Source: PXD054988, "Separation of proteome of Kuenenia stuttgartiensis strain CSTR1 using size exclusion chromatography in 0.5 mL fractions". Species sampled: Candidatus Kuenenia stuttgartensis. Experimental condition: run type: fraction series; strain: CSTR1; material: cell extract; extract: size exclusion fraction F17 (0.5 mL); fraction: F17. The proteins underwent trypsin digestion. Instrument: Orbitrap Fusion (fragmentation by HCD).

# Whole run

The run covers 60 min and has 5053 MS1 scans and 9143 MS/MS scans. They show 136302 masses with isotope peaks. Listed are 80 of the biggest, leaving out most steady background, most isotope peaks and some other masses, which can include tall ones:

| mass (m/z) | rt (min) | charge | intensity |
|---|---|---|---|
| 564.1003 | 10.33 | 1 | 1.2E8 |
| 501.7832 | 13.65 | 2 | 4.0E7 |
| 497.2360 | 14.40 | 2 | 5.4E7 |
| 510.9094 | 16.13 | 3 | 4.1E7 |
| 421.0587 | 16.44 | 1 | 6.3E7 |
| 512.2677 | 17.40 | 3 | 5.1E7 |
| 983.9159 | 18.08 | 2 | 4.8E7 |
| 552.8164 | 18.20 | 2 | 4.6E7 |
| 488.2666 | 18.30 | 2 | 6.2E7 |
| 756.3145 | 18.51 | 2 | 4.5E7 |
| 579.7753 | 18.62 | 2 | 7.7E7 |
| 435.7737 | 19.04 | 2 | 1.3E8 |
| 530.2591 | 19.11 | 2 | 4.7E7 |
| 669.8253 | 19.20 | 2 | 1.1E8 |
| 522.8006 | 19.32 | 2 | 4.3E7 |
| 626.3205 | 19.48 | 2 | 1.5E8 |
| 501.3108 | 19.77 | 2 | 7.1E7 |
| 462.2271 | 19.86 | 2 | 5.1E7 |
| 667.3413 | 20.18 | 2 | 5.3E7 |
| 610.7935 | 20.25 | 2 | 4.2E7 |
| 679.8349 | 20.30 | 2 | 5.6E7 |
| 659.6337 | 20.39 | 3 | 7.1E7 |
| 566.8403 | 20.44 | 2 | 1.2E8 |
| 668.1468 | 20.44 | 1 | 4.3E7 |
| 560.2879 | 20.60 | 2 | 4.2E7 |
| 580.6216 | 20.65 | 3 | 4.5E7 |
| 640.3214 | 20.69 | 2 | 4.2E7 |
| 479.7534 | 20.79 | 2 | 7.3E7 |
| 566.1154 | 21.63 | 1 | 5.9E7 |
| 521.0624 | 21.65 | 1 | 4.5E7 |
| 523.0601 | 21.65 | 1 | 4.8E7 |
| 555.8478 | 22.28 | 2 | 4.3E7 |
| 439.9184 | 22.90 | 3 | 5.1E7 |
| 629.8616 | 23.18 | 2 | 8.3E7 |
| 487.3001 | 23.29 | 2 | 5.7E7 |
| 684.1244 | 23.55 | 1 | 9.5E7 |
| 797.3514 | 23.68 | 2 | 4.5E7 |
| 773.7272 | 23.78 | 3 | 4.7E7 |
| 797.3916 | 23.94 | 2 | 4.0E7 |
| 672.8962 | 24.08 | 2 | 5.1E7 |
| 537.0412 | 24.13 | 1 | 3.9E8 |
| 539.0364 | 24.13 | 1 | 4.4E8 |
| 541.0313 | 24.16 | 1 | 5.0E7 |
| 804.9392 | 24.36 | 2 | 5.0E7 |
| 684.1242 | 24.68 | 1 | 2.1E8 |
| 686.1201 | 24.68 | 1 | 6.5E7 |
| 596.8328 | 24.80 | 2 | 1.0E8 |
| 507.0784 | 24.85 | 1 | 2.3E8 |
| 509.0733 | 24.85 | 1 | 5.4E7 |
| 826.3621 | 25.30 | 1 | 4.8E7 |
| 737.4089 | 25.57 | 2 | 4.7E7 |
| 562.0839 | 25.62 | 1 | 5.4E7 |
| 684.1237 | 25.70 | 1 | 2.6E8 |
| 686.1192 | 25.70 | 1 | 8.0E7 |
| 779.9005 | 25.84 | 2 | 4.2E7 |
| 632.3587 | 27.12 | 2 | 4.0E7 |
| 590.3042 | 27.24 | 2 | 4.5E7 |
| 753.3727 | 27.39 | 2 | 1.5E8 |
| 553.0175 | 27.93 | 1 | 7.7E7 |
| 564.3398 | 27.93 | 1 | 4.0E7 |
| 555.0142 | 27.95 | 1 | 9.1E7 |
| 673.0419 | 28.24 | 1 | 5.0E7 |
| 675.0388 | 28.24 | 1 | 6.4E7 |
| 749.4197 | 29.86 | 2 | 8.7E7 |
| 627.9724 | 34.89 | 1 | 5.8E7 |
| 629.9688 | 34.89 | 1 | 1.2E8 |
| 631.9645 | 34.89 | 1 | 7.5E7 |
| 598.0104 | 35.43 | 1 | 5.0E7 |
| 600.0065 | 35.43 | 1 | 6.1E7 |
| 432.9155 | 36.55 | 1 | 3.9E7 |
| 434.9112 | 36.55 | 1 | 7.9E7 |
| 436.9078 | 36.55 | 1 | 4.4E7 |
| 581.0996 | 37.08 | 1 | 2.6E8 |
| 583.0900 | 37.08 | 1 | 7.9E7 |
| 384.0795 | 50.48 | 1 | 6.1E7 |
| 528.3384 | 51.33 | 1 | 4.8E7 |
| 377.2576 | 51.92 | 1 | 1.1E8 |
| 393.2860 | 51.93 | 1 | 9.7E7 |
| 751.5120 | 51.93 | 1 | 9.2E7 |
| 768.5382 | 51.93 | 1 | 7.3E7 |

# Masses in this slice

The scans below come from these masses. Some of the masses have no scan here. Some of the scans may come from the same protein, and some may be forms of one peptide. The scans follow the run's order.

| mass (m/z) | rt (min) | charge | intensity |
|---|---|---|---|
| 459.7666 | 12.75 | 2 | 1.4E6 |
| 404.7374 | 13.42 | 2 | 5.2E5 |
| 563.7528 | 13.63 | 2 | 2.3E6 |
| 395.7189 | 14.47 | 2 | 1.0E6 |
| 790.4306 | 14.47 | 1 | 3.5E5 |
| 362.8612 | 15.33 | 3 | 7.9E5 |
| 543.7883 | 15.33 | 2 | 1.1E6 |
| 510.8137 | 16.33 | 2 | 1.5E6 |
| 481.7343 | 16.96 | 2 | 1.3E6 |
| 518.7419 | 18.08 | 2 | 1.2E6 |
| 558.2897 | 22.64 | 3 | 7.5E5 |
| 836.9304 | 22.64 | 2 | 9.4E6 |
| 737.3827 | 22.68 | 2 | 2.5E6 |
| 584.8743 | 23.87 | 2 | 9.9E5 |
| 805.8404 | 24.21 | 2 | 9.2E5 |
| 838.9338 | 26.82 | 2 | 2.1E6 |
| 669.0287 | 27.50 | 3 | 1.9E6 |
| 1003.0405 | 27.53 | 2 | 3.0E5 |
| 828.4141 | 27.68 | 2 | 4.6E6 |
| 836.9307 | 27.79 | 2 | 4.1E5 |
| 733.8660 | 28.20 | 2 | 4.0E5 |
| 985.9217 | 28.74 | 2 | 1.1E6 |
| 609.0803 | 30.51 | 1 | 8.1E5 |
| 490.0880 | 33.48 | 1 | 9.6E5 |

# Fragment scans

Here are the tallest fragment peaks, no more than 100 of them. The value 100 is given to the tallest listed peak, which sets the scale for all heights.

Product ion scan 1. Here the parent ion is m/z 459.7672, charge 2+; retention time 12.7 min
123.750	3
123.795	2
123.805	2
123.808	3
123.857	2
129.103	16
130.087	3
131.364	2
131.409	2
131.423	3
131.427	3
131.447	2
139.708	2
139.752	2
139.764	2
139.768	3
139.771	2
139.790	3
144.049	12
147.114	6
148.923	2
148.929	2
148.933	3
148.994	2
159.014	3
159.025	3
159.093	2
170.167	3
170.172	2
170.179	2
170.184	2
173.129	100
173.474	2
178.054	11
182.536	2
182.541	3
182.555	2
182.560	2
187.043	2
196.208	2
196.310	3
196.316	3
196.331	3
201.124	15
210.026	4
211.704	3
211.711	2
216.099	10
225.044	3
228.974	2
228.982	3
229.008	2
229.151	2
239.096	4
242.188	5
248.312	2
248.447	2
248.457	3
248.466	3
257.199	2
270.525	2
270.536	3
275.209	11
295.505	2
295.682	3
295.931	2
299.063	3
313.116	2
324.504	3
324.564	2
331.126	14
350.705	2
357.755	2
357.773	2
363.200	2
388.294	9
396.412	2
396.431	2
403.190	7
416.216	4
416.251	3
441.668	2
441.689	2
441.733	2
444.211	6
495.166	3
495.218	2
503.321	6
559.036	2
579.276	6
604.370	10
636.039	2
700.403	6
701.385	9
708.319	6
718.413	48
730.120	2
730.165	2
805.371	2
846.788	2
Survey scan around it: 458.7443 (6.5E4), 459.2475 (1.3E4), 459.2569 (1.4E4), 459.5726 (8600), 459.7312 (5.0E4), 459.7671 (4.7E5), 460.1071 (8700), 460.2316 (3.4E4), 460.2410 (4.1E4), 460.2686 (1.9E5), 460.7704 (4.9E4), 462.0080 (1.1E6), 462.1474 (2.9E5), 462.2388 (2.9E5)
Call: SLNTDIKK (confidence 0.99)
Protein: Putative octaprenyl diphosphate synthase (IspB, Q1Q7B3, Kuenenia stuttgartiensis)
Explained peaks: 129.103 [y1-H2O]; 130.087 [y1-NH3]; 147.114 [y1]; 173.129 [a2]; 201.124 [b2]; 216.099 [int NT]; 242.188 [int IK]; 257.199 [y2-H2O]; 275.209 [y2]; 313.116 [int NTD-H2O]; 331.126 [int NTD]; 350.705 [y6-H2O++]; 388.294 [y3]; 416.216 [b4]; 416.251 [y7++]; 444.211 [int LNTD]; 503.321 [y4]; 604.370 [y5]; 700.403 [y6-H2O]; 701.385 [y6-NH3]; 718.413 [y6]

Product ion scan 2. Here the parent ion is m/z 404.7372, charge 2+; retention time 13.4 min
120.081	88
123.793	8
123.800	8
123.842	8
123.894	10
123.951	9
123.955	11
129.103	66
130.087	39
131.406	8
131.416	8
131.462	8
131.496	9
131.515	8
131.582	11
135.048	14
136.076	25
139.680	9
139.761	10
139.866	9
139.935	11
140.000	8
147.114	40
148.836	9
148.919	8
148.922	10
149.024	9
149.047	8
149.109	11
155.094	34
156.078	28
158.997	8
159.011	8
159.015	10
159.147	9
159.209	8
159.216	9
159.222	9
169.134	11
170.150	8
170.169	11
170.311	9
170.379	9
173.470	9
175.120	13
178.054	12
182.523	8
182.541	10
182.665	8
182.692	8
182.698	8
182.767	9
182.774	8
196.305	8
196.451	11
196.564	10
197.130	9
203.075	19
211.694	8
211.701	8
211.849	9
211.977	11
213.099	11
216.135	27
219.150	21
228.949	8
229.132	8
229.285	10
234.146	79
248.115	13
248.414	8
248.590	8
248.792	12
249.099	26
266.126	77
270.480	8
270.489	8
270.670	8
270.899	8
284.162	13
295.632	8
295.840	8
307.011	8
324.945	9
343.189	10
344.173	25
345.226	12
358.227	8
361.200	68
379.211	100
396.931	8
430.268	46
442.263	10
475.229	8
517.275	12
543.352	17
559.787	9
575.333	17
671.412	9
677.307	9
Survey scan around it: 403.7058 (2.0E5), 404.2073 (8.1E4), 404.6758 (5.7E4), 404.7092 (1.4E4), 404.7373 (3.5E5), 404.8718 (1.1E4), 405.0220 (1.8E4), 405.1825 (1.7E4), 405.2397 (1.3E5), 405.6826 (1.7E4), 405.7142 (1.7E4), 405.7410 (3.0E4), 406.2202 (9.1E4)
Call: HQLPVSK (confidence 0.98)
Protein: Putative octaprenyl diphosphate synthase (IspB, Q1Q7B3, Kuenenia stuttgartiensis)
Explained peaks: 129.103 [y1-H2O]; 130.087 [y1-NH3]; 147.114 [y1]; 216.135 [y2-H2O]; 234.146 [y2]; 248.115 [b2-H2O]; 249.099 [b2-NH3]; 266.126 [b2]; 284.162 [int PVS]; 361.200 [b3-H2O]; 379.211 [b3]; 430.268 [y4]; 543.352 [y5]; 575.333 [b5]; 671.412 [y6]

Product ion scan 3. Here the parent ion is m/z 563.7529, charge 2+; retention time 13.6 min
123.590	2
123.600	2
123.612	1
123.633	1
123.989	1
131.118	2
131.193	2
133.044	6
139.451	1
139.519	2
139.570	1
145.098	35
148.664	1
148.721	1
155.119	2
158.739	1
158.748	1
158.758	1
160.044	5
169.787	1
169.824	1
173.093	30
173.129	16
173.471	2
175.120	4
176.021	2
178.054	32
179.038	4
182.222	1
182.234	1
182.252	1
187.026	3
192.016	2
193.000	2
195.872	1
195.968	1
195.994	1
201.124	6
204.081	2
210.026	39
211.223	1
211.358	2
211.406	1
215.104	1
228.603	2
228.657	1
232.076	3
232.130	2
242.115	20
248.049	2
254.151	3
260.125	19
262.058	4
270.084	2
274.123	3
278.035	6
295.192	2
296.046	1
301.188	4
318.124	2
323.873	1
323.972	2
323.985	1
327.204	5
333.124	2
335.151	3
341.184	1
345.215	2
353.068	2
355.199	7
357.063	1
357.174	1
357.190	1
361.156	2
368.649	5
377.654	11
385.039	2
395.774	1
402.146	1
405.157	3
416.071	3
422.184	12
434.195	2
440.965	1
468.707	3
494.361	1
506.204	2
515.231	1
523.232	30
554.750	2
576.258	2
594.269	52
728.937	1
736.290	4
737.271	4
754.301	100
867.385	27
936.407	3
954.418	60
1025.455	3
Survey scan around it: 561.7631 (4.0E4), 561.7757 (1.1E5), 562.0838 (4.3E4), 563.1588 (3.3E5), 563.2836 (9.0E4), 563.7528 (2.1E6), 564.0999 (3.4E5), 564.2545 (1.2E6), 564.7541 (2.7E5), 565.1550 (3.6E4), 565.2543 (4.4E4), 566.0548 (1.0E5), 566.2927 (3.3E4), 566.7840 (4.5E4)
Call: TASLC[+57.0215]ATSC[+57.0215]R (confidence 0.99)
Protein: Putative octaprenyl diphosphate synthase (IspB, Q1Q7B3, Kuenenia stuttgartiensis)
Explained peaks: 133.044 [imm(C(cam))]; 145.098 [a2]; 173.093 [b2]; 173.129 [int SL-CO]; 175.120 [y1]; 201.124 [int SL]; 204.081 [int C[+57.0215]A-CO]; 232.076 [int C[+57.0215]A]; 232.130 [a3]; 242.115 [b3-H2O]; 260.125 [b3]; 274.123 [int LC[+57.0215]]; 318.124 [y2-NH3]; 333.124 [int C[+57.0215]AT]; 335.151 [y2]; 355.199 [b4-H2O]; 361.156 [int SLC[+57.0215]]; 368.649 [y6-H2O++]; 377.654 [y6++]; 405.157 [y3-NH3]; 422.184 [y3]; 434.195 [y7++]; 468.707 [y8-H2O++]; 506.204 [y4-NH3]; 515.231 [b5-H2O]; 523.232 [y4]; 554.750 [parent-H2O++]; 576.258 [y5-H2O]; 594.269 [y5]; 736.290 [y6-H2O]; 737.271 [y6-NH3]; 754.301 [y6]; 867.385 [y7]; 936.407 [y8-H2O]; 954.418 [y8]; 1025.455 [y9]

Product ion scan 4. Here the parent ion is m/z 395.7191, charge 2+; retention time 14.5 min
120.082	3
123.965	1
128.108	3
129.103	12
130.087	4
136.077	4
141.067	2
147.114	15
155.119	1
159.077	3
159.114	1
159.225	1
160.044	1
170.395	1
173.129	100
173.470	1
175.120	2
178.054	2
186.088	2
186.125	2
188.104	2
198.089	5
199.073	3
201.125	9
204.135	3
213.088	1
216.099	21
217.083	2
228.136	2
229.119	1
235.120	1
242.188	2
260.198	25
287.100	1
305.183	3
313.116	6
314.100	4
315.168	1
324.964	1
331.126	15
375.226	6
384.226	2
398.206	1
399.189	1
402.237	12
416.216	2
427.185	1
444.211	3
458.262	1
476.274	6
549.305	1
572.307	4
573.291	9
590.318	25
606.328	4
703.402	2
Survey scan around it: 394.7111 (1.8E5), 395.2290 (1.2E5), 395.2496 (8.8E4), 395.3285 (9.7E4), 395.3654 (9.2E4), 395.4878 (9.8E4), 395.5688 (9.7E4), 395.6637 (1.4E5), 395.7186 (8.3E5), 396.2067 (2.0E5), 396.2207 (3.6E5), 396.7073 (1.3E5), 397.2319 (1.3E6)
Relative to scan 1, this peptide measures about 128.10 Da lighter. The peaks in common include that scan's b2, b4 and y1. Shifted by that mass: that scan's y3 to 260.198 (y2 here), y4 to 375.226 (y3 here), y5 to 476.274 (y4 here), y6 to 590.318 (y5 here).
Call: SLNTDIK (confidence 0.99)
Protein: Putative octaprenyl diphosphate synthase (IspB, Q1Q7B3, Kuenenia stuttgartiensis)
Explained peaks: 129.103 [y1-H2O]; 130.087 [y1-NH3]; 147.114 [y1]; 173.129 [a2]; 188.104 [int NT-CO]; 198.089 [int NT-H2O]; 199.073 [int TD-H2O]; 201.125 [b2]; 216.099 [int NT]; 217.083 [int TD]; 228.136 [int LN]; 229.119 [int DI]; 242.188 [y2-H2O]; 260.198 [y2]; 313.116 [int NTD-H2O]; 315.168 [b3]; 331.126 [int NTD]; 375.226 [y3]; 398.206 [b4-H2O]; 399.189 [b4-NH3]; 416.216 [b4]; 444.211 [int LNTD]; 458.262 [y4-H2O]; 476.274 [y4]; 572.307 [y5-H2O]; 573.291 [y5-NH3]; 590.318 [y5]; 703.402 [y6]

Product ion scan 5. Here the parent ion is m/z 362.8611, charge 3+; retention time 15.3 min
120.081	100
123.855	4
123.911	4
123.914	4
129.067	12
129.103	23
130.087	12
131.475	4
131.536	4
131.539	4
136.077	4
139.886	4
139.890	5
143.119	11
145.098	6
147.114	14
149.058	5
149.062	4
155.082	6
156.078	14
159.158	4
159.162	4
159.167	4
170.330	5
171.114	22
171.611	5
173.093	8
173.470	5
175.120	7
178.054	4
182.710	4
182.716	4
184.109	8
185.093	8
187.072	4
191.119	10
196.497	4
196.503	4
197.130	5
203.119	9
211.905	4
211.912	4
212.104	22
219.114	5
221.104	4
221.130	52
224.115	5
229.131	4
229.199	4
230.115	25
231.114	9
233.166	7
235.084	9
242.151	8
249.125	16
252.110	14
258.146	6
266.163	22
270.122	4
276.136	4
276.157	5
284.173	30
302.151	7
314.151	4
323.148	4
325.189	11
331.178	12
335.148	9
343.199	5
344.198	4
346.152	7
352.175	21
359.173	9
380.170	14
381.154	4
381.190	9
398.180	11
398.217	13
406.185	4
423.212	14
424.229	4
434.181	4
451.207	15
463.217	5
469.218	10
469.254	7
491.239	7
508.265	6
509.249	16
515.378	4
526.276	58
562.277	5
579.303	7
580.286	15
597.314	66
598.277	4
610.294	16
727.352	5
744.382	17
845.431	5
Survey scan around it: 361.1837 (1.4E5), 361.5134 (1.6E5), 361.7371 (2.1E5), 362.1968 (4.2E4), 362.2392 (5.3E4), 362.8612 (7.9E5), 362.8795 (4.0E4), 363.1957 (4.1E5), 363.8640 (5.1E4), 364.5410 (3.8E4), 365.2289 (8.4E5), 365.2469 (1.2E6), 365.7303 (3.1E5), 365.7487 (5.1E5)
Call: LGATFAGANHK (confidence 0.99)
Protein: Putative octaprenyl diphosphate synthase (IspB, Q1Q7B3, Kuenenia stuttgartiensis)
Explained peaks: 120.081 [imm(F)]; 129.067 [int GA]; 129.103 [y1-H2O]; 130.087 [y1-NH3]; 143.119 [a2]; 145.098 [int AT-CO]; 147.114 [y1]; 155.082 [int AT-H2O]; 171.114 [b2]; 173.093 [int AT]; 191.119 [int FA-CO]; 212.104 [int GAT-H2O]; 219.114 [int FA]; 221.130 [int TF-CO]; 224.115 [int NH-CO]; 230.115 [int GAT]; 231.114 [int TF-H2O]; 242.151 [b3]; 249.125 [int TF]; 252.110 [int NH]; 266.163 [y2-H2O]; 276.136 [int FAG]; 284.173 [y2]; 323.148 [int ANH]; 325.189 [b4-H2O]; 343.199 [b4]; 380.170 [int GANH]; 381.190 [y3-NH3]; 398.217 [y3]; 469.254 [y4]; 509.249 [y5-NH3]; 526.276 [y5]; 580.286 [y6-NH3]; 597.314 [y6]; 727.352 [y7-NH3]; 744.382 [y7]; 845.431 [y8]

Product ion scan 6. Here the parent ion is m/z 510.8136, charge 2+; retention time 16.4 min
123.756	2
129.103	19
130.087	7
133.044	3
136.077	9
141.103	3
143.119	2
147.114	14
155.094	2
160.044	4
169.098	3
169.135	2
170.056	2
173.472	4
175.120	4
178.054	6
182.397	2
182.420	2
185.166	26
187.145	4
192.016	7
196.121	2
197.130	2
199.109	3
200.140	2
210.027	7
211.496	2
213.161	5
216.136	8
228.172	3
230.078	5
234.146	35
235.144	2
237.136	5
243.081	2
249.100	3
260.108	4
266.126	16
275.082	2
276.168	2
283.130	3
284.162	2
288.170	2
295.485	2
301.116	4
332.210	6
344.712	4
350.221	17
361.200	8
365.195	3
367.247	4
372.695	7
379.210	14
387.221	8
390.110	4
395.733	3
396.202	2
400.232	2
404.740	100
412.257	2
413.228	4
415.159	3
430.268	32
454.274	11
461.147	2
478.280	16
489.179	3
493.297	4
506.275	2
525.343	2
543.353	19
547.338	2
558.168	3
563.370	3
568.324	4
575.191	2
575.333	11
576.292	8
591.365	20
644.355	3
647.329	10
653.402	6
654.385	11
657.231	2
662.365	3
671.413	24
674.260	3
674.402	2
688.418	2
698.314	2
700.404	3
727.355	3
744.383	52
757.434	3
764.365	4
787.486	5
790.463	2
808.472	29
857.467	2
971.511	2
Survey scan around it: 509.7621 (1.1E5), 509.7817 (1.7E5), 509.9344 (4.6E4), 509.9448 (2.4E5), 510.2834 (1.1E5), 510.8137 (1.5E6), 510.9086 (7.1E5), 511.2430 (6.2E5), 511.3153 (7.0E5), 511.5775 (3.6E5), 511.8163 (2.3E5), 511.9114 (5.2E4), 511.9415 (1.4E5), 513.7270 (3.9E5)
Compared with scan 2, the neutral mass is about 212.15 Da heavier. Recurring here: scan 2's y1, y2, y4, y5 and y6. Shifted by that mass: scan 2's b2 to 478.280 (b4 here), b3 to 591.365 (b5 here), b5 to 787.486 (b7 here).
Call: LVHQLPVSK (confidence 0.99)
Protein: Putative octaprenyl diphosphate synthase (IspB, Q1Q7B3, Kuenenia stuttgartiensis)
Explained peaks: 129.103 [y1-H2O]; 130.087 [y1-NH3]; 147.114 [y1]; 169.135 [int PV-CO]; 185.166 [a2]; 197.130 [int PV]; 213.161 [b2]; 216.136 [y2-H2O]; 234.146 [y2]; 237.136 [int VH]; 266.126 [int HQ]; 284.162 [int PVS]; 332.210 [b3-H2O]; 344.712 [b6++]; 350.221 [b3]; 365.195 [int VHQ]; 379.210 [int HQL]; 395.733 [y7-H2O++]; 404.740 [y7++]; 412.257 [y4-H2O]; 430.268 [y4]; 454.274 [y8++]; 478.280 [b4]; 525.343 [y5-H2O]; 543.353 [y5]; 563.370 [a5]; 591.365 [b5]; 653.402 [y6-H2O]; 654.385 [y6-NH3]; 671.413 [y6]; 688.418 [b6]; 787.486 [b7]; 790.463 [y7-H2O]; 808.472 [y7]
Looks chimeric with: VC[+57.0215]NDANIPAYHTR/3 at m/z 510.91, with 175.120 [y1]; 260.108 [b2]; 276.168 [y2]; 413.228 [y3]; 489.179 [b4]; 576.292 [y4]; 647.329 [y5]; 674.260 [b6]; 744.383 [y6]; 857.467 [y7]; 971.511 [y8]

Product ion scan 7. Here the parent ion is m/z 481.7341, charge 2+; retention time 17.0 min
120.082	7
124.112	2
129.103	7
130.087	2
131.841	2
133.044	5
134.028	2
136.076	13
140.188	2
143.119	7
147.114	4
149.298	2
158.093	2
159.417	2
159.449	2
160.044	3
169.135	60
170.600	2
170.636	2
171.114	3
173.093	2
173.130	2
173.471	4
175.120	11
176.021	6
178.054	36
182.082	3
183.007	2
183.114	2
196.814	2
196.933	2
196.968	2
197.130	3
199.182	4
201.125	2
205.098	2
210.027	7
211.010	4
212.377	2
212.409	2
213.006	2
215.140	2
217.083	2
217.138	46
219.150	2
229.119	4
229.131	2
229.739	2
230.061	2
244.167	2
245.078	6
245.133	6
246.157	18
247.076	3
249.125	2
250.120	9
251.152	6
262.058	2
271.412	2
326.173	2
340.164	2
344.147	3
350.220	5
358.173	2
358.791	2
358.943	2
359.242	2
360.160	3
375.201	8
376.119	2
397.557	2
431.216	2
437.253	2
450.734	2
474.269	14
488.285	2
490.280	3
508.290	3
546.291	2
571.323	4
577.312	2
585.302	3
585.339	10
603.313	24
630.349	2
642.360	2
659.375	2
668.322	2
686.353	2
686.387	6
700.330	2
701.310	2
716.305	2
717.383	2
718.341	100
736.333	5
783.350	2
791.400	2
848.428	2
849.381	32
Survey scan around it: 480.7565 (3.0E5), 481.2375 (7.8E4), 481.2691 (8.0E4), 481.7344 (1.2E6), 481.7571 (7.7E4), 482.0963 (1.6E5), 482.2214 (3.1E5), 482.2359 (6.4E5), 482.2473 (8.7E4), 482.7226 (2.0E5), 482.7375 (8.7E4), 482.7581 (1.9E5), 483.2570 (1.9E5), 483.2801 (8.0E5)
Call: LMDEVEAR (confidence 0.99)
Protein: Putative octaprenyl diphosphate synthase (IspB, Q1Q7B3, Kuenenia stuttgartiensis)
Explained peaks: 158.093 [y1-NH3]; 175.120 [y1]; 201.125 [int EV-CO]; 217.083 [int DE-CO]; 217.138 [a2]; 229.119 [int EV]; 229.131 [y2-NH3]; 245.078 [int DE]; 245.133 [b2]; 246.157 [y2]; 247.076 [int MD]; 344.147 [int DEV]; 358.173 [y3-NH3]; 360.160 [b3]; 375.201 [y3]; 376.119 [int MDE]; 474.269 [y4]; 585.302 [y5-H2O]; 603.313 [y5]; 700.330 [y6-H2O]; 701.310 [y6-NH3]; 718.341 [y6]; 849.381 [y7]

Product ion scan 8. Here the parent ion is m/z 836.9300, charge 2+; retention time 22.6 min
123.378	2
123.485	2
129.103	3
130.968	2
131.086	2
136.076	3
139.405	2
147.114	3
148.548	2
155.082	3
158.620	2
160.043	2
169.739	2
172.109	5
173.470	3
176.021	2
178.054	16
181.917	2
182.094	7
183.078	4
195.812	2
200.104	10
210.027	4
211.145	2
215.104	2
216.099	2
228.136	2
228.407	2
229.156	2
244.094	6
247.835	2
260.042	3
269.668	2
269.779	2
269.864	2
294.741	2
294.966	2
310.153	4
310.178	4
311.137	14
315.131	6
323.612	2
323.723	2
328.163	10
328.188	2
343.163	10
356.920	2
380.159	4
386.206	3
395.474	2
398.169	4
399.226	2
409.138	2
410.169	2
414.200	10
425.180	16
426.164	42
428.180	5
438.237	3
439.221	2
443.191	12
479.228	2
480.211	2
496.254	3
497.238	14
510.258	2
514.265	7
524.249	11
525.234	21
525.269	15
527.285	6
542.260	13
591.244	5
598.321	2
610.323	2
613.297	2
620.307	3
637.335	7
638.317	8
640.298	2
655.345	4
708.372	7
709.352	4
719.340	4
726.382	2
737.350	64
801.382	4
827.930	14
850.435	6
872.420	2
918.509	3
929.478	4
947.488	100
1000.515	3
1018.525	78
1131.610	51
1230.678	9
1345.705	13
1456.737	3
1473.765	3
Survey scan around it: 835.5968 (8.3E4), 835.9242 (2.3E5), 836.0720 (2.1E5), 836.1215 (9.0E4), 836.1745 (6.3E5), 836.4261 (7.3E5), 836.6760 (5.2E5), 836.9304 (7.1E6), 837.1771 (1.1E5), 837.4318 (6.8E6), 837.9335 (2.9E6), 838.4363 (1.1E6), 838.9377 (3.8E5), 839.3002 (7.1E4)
Call: QAQDVIAPLPDSQYK (confidence 0.99)
Protein: Putative octaprenyl diphosphate synthase (IspB, Q1Q7B3, Kuenenia stuttgartiensis)
Explained peaks: 129.103 [y1-H2O]; 136.076 [imm(Y)]; 147.114 [y1]; 172.109 [a2]; 182.094 [b2-H2O]; 183.078 [b2-NH3]; 200.104 [b2]; 211.145 [int PL]; 215.104 [int DV]; 216.099 [int SQ]; 244.094 [int QD]; 310.153 [b3-H2O]; 310.178 [y2]; 311.137 [b3-NH3]; 315.131 [int AQD]; 328.163 [b3]; 328.188 [int DVI]; 343.163 [int QDV]; 399.226 [int DVIA]; 414.200 [int AQDV]; 425.180 [b4-H2O]; 426.164 [b4-NH3]; 428.180 [int PDSQ]; 438.237 [y3]; 443.191 [b4]; 510.258 [int PLPDS]; 514.265 [a5]; 524.249 [b5-H2O]; 525.234 [b5-NH3]; 525.269 [y4]; 542.260 [b5]; 591.244 [int PDSQY]; 637.335 [b6-H2O]; 638.317 [b6-NH3]; 640.298 [y5]; 655.345 [b6]; 708.372 [b7-H2O]; 709.352 [b7-NH3]; 719.340 [y6-H2O]; 726.382 [b7]; 737.350 [y6]; 827.930 [parent-H2O++]; 850.435 [y7]; 918.509 [b9-H2O]; 929.478 [y8-H2O]; 947.488 [y8]; 1000.515 [y9-H2O]; 1018.525 [y9]; 1131.610 [y10]; 1230.678 [y11]; 1345.705 [y12]; 1456.737 [y13-NH3]; 1473.765 [y13]

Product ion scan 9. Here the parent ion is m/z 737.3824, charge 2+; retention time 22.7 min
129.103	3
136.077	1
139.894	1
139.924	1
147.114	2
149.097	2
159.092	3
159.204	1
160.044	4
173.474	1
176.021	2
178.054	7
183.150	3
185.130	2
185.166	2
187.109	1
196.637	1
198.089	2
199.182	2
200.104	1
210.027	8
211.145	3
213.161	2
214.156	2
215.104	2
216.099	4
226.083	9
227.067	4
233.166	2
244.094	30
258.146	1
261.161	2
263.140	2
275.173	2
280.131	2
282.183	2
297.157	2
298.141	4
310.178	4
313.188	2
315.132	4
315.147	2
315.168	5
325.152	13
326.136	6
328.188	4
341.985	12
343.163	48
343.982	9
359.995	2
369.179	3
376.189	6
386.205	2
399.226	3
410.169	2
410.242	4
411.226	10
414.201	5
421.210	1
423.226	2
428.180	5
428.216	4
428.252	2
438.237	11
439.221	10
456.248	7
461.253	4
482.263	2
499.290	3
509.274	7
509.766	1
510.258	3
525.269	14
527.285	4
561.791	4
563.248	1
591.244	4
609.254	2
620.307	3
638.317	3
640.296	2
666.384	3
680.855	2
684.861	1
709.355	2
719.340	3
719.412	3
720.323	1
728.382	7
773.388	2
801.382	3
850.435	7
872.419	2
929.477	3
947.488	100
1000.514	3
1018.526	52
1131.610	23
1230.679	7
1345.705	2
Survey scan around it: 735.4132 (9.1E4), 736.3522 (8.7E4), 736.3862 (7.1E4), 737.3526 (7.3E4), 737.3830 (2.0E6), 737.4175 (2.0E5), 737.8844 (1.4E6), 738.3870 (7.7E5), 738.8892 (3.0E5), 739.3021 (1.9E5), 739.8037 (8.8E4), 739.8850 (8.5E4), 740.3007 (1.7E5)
Compared with scan 8, the neutral mass is about 199.10 Da lighter. Recurring here: scan 8's y4, y5, y7, y8, y9, y10, y11 and y12. Shifted by that mass: that scan's b4 to 244.094 (b2 here), b5 to 343.163 (b3 here), b6 to 456.248 (b4 here), b7 to 527.285 (b5 here).
Call: QDVIAPLPDSQYK (confidence 0.99)
Protein: Putative octaprenyl diphosphate synthase (IspB, Q1Q7B3, Kuenenia stuttgartiensis)
Explained peaks: 129.103 [y1-H2O]; 136.077 [imm(Y)]; 147.114 [y1]; 183.150 [int PL-CO]; 185.130 [int IA]; 185.166 [int VI-CO]; 187.109 [int DV-CO]; 211.145 [int PL]; 213.161 [int VI]; 215.104 [int DV]; 216.099 [a2]; 226.083 [b2-H2O]; 227.067 [b2-NH3]; 244.094 [b2]; 282.183 [int IAP]; 310.178 [y2]; 315.168 [a3]; 325.152 [b3-H2O]; 326.136 [b3-NH3]; 328.188 [int DVI]; 343.163 [b3]; 369.179 [y6++]; 399.226 [int DVIA]; 421.210 [y3-NH3]; 423.226 [int PLPD]; 428.180 [int PDSQ]; 428.252 [a4]; 438.237 [y3]; 439.221 [b4-NH3]; 456.248 [b4]; 499.290 [a5]; 509.274 [b5-H2O]; 509.766 [y9++]; 510.258 [b5-NH3]; 525.269 [y4]; 527.285 [b5]; 591.244 [int PDSQY]; 638.317 [int PLPDSQ]; 640.296 [y5]; 719.340 [y6-H2O]; 719.412 [b7-H2O]; 720.323 [y6-NH3]; 728.382 [parent-H2O++]; 850.435 [y7]; 929.477 [y8-H2O]; 947.488 [y8]; 1000.514 [y9-H2O]; 1018.526 [y9]; 1131.610 [y10]; 1230.679 [y11]; 1345.705 [y12]

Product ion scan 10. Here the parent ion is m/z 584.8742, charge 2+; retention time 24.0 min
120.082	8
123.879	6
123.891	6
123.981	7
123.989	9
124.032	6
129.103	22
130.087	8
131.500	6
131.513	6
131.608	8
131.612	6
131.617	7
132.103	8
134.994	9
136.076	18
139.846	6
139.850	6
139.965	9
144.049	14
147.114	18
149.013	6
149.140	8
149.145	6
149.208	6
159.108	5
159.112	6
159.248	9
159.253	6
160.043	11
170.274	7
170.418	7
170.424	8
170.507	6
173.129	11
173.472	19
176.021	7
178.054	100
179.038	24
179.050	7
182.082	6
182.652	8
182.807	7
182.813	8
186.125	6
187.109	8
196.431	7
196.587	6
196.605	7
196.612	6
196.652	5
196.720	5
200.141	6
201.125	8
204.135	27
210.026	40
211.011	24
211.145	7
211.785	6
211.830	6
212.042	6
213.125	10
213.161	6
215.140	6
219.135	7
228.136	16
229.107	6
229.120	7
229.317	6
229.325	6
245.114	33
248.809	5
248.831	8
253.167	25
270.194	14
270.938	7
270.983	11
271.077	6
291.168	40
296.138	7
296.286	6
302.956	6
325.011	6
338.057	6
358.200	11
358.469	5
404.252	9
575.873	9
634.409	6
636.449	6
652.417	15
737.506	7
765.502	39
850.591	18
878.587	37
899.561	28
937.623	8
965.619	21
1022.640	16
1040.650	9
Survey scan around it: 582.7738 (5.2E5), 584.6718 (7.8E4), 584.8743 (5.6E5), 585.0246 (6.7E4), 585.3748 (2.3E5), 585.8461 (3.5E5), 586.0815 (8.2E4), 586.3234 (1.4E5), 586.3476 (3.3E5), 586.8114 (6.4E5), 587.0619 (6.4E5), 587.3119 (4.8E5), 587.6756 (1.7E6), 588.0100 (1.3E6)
Call: LRPALTLLSGK (confidence 0.99)
Protein: Putative octaprenyl diphosphate synthase (IspB, Q1Q7B3, Kuenenia stuttgartiensis)
Explained peaks: 129.103 [y1-H2O]; 130.087 [y1-NH3]; 147.114 [y1]; 186.125 [y2-H2O]; 187.109 [y2-NH3]; 204.135 [y2]; 253.167 [b2-NH3]; 270.194 [b2]; 291.168 [y3]; 404.252 [y4]; 575.873 [parent-H2O++]; 634.409 [b6-H2O]; 652.417 [b6]; 737.506 [a7]; 765.502 [b7]; 850.591 [a8]; 878.587 [b8]; 899.561 [y9]; 937.623 [a9]; 965.619 [b9]; 1022.640 [b10]

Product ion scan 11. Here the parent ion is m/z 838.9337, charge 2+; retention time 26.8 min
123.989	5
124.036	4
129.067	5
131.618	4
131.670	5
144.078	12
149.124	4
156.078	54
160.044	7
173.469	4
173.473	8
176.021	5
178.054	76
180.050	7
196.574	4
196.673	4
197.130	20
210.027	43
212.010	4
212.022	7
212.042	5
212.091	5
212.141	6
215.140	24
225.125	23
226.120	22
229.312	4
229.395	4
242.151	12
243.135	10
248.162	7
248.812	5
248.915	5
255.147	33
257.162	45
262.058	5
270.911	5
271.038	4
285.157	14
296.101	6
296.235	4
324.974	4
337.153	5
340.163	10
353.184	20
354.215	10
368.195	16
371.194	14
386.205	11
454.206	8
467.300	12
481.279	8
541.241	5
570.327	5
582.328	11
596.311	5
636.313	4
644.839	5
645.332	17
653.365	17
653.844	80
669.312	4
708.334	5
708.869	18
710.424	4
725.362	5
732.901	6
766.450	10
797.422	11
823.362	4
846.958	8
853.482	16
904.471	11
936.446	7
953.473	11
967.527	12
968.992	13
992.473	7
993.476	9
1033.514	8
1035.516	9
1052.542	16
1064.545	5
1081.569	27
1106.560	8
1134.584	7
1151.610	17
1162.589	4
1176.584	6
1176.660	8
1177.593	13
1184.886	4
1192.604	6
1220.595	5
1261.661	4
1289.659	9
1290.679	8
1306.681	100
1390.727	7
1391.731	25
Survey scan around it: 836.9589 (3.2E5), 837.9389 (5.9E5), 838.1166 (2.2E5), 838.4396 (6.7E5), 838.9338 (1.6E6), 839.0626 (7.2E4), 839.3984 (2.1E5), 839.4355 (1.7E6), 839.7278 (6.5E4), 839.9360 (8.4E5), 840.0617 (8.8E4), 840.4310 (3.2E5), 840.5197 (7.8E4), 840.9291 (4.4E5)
Call: ELQPQNNSLADLVVH (confidence 0.99)
Protein: Putative octaprenyl diphosphate synthase (IspB, Q1Q7B3, Kuenenia stuttgartiensis)
Explained peaks: 156.078 [y1]; 215.140 [a2]; 225.125 [b2-H2O]; 226.120 [int QP]; 242.151 [int LQ]; 243.135 [b2]; 255.147 [y2]; 340.163 [int PQN]; 353.184 [b3-H2O]; 354.215 [y3]; 371.194 [b3]; 386.205 [int NSLA]; 454.206 [int PQNN]; 467.300 [y4]; 541.241 [int PQNNS]; 582.328 [y5]; 596.311 [b5]; 644.839 [y12-H2O++]; 645.332 [y12-NH3++]; 653.365 [y6]; 653.844 [y12++]; 708.869 [y13-H2O++]; 766.450 [y7]; 853.482 [y8]; 967.527 [y9]; 1064.545 [y10-NH3]; 1081.569 [y10]; 1192.604 [y11-NH3]; 1289.659 [y12-NH3]; 1306.681 [y12]

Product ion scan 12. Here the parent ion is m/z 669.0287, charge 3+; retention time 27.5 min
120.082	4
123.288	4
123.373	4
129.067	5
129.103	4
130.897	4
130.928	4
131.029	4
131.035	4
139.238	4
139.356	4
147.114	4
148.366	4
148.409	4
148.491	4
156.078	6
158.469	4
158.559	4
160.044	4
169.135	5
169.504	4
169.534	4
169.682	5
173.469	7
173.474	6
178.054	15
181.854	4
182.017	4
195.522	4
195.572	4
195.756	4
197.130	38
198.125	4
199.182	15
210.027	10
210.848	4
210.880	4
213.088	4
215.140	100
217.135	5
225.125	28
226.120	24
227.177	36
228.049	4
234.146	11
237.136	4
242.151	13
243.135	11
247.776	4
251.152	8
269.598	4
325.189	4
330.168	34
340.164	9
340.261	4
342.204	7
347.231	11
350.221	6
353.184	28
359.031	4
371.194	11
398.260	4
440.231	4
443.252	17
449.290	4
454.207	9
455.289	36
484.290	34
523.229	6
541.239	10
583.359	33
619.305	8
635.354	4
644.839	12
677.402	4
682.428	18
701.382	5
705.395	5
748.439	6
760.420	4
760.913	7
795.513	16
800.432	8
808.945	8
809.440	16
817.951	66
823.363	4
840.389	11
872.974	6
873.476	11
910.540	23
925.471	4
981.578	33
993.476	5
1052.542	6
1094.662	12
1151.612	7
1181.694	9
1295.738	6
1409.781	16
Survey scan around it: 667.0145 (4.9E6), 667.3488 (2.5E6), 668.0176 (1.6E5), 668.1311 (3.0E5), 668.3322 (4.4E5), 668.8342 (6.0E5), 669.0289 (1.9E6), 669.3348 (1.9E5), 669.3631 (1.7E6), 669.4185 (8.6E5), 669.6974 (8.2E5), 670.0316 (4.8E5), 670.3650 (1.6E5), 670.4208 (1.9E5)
Compared with scan 11, this peptide measures about 328.21 Da heavier. Recurring here: that scan's b2 and b3. Shifted by that mass: that scan's y1 to 484.290 (y4 here), y2 to 583.359 (y5 here), y3 to 682.428 (y6 here), y4 to 795.513 (y7 here), y5 to 910.540 (y8 here).
Call: ELQPQNNSLADLVVHISK (confidence 0.99)
Protein: Putative octaprenyl diphosphate synthase (IspB, Q1Q7B3, Kuenenia stuttgartiensis)
Explained peaks: 129.103 [y1-H2O]; 147.114 [y1]; 198.125 [int QP-CO]; 215.140 [a2]; 225.125 [b2-H2O]; 226.120 [int QP]; 234.146 [y2]; 237.136 [int VH]; 242.151 [int LQ]; 243.135 [b2]; 251.152 [int HI]; 340.164 [int PQN]; 347.231 [y3]; 350.221 [int VHI]; 353.184 [b3-H2O]; 371.194 [b3]; 398.260 [y7++]; 449.290 [int LVVH]; 454.207 [int PQNN]; 484.290 [y4]; 541.239 [int PQNNS]; 583.359 [y5]; 682.428 [y6]; 705.395 [y13++]; 760.420 [y14-H2O++]; 760.913 [y14-NH3++]; 795.513 [y7]; 808.945 [y15-H2O++]; 809.440 [y15-NH3++]; 817.951 [y15++]; 872.974 [y16-H2O++]; 873.476 [y16-NH3++]; 910.540 [y8]; 981.578 [y9]; 1094.662 [y10]; 1181.694 [y11]; 1295.738 [y12]; 1409.781 [y13]

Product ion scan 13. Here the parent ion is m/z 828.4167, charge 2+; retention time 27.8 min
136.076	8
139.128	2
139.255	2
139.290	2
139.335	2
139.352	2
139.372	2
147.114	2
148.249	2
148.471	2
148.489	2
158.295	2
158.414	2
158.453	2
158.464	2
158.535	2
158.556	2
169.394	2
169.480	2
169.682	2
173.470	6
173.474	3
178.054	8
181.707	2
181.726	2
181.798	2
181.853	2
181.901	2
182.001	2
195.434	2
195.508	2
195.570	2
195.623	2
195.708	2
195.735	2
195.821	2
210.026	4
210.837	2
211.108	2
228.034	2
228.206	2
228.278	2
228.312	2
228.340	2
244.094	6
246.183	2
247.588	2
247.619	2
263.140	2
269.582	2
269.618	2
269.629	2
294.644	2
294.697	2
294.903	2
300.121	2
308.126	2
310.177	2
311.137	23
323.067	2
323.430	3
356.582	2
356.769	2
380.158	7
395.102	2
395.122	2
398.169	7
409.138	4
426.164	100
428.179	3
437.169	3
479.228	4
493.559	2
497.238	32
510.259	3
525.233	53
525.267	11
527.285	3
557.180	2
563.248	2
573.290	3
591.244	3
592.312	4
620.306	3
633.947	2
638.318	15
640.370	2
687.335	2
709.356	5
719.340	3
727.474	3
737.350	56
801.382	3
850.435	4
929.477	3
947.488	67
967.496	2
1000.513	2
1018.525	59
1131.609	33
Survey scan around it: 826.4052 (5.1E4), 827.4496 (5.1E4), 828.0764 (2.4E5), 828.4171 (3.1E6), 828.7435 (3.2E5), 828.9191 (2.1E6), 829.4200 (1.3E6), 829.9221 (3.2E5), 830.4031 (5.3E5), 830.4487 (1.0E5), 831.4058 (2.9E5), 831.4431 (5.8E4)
Against scan 8, the neutral mass is about 17.03 Da lighter. Shared peaks include scan 8's y1, y2, y4, y6, y7, y8, y9 and y10. Shifted by that mass: scan 8's b3 to 311.137, b4 to 426.164, b5 to 525.233, b6 to 638.318, b7 to 709.356.
Call: [-17.0265]-QAQDVIAPLPDSQYK (confidence 0.99)
Protein: Putative octaprenyl diphosphate synthase (IspB, Q1Q7B3, Kuenenia stuttgartiensis)
Explained peaks: 136.076 [imm(Y)]; 147.114 [y1]; 244.094 [int QD]; 300.121 [int PDS]; 310.177 [y2]; 311.137 [b3]; 398.169 [a4]; 409.138 [b4-NH3]; 426.164 [b4]; 428.179 [int PDSQ]; 497.238 [a5]; 510.259 [int PLPDS]; 525.233 [b5]; 525.267 [y4]; 591.244 [int PDSQY]; 620.306 [b6-H2O]; 638.318 [b6]; 709.356 [b7]; 719.340 [y6-H2O]; 737.350 [y6]; 850.435 [y7]; 929.477 [y8-H2O]; 947.488 [y8]; 1000.513 [y9-H2O]; 1018.525 [y9]; 1131.609 [y10]
Looks chimeric with: SGYEITC[+57.0215]LPVDKYGLVNPDDVK/3 at m/z 828.08, with 246.183 [y2]; 308.126 [b3]; 437.169 [b4]; 573.290 [y5]; 687.335 [y6]

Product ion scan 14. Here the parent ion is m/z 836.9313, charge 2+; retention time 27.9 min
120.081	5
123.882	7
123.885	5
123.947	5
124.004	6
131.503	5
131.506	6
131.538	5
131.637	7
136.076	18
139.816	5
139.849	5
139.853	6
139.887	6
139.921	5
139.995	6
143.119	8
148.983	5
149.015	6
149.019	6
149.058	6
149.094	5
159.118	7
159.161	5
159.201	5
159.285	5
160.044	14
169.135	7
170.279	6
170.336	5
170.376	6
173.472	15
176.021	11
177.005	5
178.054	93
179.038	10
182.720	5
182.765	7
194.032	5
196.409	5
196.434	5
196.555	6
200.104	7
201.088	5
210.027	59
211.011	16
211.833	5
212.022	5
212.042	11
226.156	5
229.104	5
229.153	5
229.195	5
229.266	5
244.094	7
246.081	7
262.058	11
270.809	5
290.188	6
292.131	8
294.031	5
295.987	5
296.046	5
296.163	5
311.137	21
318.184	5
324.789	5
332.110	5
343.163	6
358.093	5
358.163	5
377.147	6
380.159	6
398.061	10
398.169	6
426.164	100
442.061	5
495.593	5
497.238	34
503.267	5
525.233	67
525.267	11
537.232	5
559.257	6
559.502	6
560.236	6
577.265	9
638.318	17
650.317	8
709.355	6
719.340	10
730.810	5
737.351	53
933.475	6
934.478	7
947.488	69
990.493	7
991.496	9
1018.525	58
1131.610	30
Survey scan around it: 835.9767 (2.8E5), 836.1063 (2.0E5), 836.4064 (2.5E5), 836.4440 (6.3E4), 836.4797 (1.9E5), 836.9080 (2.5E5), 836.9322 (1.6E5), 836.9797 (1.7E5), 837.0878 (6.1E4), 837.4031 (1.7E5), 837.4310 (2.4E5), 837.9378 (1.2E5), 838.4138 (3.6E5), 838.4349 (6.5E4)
The same precursor as scan 8, but 5 min later. Shared peaks include that scan's b2, y4, y6, y8, y9 and y10.
Call: QAQDVIAPLPDSQYK (confidence 0.90)
Protein: Putative octaprenyl diphosphate synthase (IspB, Q1Q7B3, Kuenenia stuttgartiensis)
Explained peaks: 136.076 [imm(Y)]; 200.104 [b2]; 311.137 [b3-NH3]; 343.163 [int QDV]; 426.164 [b4-NH3]; 525.233 [b5-NH3]; 525.267 [y4]; 638.318 [b6-NH3]; 709.355 [b7-NH3]; 719.340 [y6-H2O]; 737.351 [y6]; 947.488 [y8]; 1018.525 [y9]; 1131.610 [y10]

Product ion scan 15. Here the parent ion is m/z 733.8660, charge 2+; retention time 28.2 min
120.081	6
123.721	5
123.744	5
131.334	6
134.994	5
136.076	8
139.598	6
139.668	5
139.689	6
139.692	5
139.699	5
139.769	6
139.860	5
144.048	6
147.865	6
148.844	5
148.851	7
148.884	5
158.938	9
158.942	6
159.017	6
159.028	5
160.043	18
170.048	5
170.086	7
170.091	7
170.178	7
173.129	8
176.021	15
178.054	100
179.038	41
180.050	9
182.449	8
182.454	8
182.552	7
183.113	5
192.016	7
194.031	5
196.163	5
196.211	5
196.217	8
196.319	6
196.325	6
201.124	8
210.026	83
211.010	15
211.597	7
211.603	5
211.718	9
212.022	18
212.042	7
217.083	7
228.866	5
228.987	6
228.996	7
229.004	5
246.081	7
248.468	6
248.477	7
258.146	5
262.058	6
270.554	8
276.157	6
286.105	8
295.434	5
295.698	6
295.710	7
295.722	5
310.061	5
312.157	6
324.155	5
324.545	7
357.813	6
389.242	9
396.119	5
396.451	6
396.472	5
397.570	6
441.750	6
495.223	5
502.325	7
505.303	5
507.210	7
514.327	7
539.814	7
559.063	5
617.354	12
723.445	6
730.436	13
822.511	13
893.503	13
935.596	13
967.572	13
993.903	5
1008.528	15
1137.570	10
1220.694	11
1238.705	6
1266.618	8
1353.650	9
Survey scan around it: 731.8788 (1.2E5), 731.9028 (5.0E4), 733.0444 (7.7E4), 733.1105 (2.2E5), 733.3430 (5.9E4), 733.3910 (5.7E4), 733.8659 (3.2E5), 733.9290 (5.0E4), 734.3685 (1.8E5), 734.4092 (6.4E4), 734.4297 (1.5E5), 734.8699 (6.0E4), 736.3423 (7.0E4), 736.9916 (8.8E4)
Call: LSEEDYIDIIEK (confidence 0.99)
Protein: Putative octaprenyl diphosphate synthase (IspB, Q1Q7B3, Kuenenia stuttgartiensis)
Explained peaks: 136.076 [imm(Y)]; 173.129 [a2]; 183.113 [b2-H2O]; 201.124 [b2]; 258.146 [y2-H2O]; 276.157 [y2]; 312.157 [b3-H2O]; 389.242 [y3]; 502.325 [y4]; 617.354 [y5]; 730.436 [y6]; 893.503 [y7]; 1008.528 [y8]; 1137.570 [y9]; 1266.618 [y10]; 1353.650 [y11]

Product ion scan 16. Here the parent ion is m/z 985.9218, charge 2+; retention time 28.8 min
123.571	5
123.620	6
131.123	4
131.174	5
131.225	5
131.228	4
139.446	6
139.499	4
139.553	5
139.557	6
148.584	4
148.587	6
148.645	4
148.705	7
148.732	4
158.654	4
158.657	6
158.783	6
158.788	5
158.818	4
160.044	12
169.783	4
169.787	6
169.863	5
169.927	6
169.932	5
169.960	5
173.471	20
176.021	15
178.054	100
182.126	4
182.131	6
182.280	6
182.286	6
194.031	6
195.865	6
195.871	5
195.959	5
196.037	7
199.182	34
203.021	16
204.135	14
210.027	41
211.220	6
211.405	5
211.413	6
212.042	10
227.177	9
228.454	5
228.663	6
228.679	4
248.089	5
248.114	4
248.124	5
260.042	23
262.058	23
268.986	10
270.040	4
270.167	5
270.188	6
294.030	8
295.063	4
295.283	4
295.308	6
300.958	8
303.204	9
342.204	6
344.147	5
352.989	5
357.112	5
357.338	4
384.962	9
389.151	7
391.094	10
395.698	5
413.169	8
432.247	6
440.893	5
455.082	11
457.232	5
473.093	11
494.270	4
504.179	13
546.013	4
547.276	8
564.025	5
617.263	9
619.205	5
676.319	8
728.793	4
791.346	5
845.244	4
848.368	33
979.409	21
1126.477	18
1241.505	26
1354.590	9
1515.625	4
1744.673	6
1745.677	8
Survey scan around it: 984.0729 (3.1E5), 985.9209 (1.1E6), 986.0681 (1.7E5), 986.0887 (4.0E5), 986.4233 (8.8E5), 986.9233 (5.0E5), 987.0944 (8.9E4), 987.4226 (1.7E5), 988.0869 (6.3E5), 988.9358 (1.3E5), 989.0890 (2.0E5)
Call: IIDDC[+57.0215]LDFMGDEDEVGK (confidence 0.99)
Protein: Putative octaprenyl diphosphate synthase (IspB, Q1Q7B3, Kuenenia stuttgartiensis)
Explained peaks: 199.182 [a2]; 204.135 [y2]; 227.177 [b2]; 303.204 [y3]; 342.204 [b3]; 344.147 [int IDD]; 389.151 [int DC[+57.0215]L]; 391.094 [int DDC[+57.0215]]; 432.247 [y4]; 457.232 [b4]; 504.179 [int IDDC[+57.0215]]; 547.276 [y5]; 617.263 [b5]; 676.319 [y6]; 791.346 [y7]; 848.368 [y8]; 979.409 [y9]; 1126.477 [y10]; 1241.505 [y11]; 1354.590 [y12]; 1744.673 [y15]; 1745.677 [y15 13C]

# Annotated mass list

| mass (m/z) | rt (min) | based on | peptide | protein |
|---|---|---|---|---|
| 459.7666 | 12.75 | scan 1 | SLNTDIKK | IspB |
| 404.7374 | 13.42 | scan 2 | HQLPVSK | IspB |
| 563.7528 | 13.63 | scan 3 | TASLC[+57.0215]ATSC[+57.0215]R | IspB |
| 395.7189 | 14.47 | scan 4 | SLNTDIK | IspB |
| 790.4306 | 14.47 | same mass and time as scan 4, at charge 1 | SLNTDIK | IspB |
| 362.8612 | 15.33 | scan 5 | LGATFAGANHK | IspB |
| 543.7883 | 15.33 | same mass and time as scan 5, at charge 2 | LGATFAGANHK | IspB |
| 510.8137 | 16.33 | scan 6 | LVHQLPVSK | IspB |
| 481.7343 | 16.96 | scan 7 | LMDEVEAR | IspB |
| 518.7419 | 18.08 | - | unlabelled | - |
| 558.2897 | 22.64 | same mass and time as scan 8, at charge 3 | QAQDVIAPLPDSQYK | IspB |
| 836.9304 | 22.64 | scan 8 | QAQDVIAPLPDSQYK | IspB |
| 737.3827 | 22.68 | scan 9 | QDVIAPLPDSQYK | IspB |
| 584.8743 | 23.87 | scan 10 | LRPALTLLSGK | IspB |
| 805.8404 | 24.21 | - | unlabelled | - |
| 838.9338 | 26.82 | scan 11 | ELQPQNNSLADLVVH | IspB |
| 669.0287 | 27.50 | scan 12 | ELQPQNNSLADLVVHISK | IspB |
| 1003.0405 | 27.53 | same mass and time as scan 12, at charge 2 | ELQPQNNSLADLVVHISK | IspB |
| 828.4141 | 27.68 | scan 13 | [-17.0265]-QAQDVIAPLPDSQYK | IspB |
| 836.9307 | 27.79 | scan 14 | QAQDVIAPLPDSQYK | IspB |
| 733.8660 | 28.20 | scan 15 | LSEEDYIDIIEK | IspB |
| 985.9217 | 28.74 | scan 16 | IIDDC[+57.0215]LDFMGDEDEVGK | IspB |
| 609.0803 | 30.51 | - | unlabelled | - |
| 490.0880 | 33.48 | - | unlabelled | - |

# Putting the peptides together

- Scans 1, 2, 3, 4, 5, 6, 7, 8, 9, 10, 11, 12, 13, 14, 15 and 16: 14 peptides of Putative octaprenyl diphosphate synthase (IspB, Q1Q7B3, Kuenenia stuttgartiensis). These scans cover residues 13-20, 24-41, 47-57, 158-169, 171-191, 209-233, 243-251 and 294-308 of its 323 residues.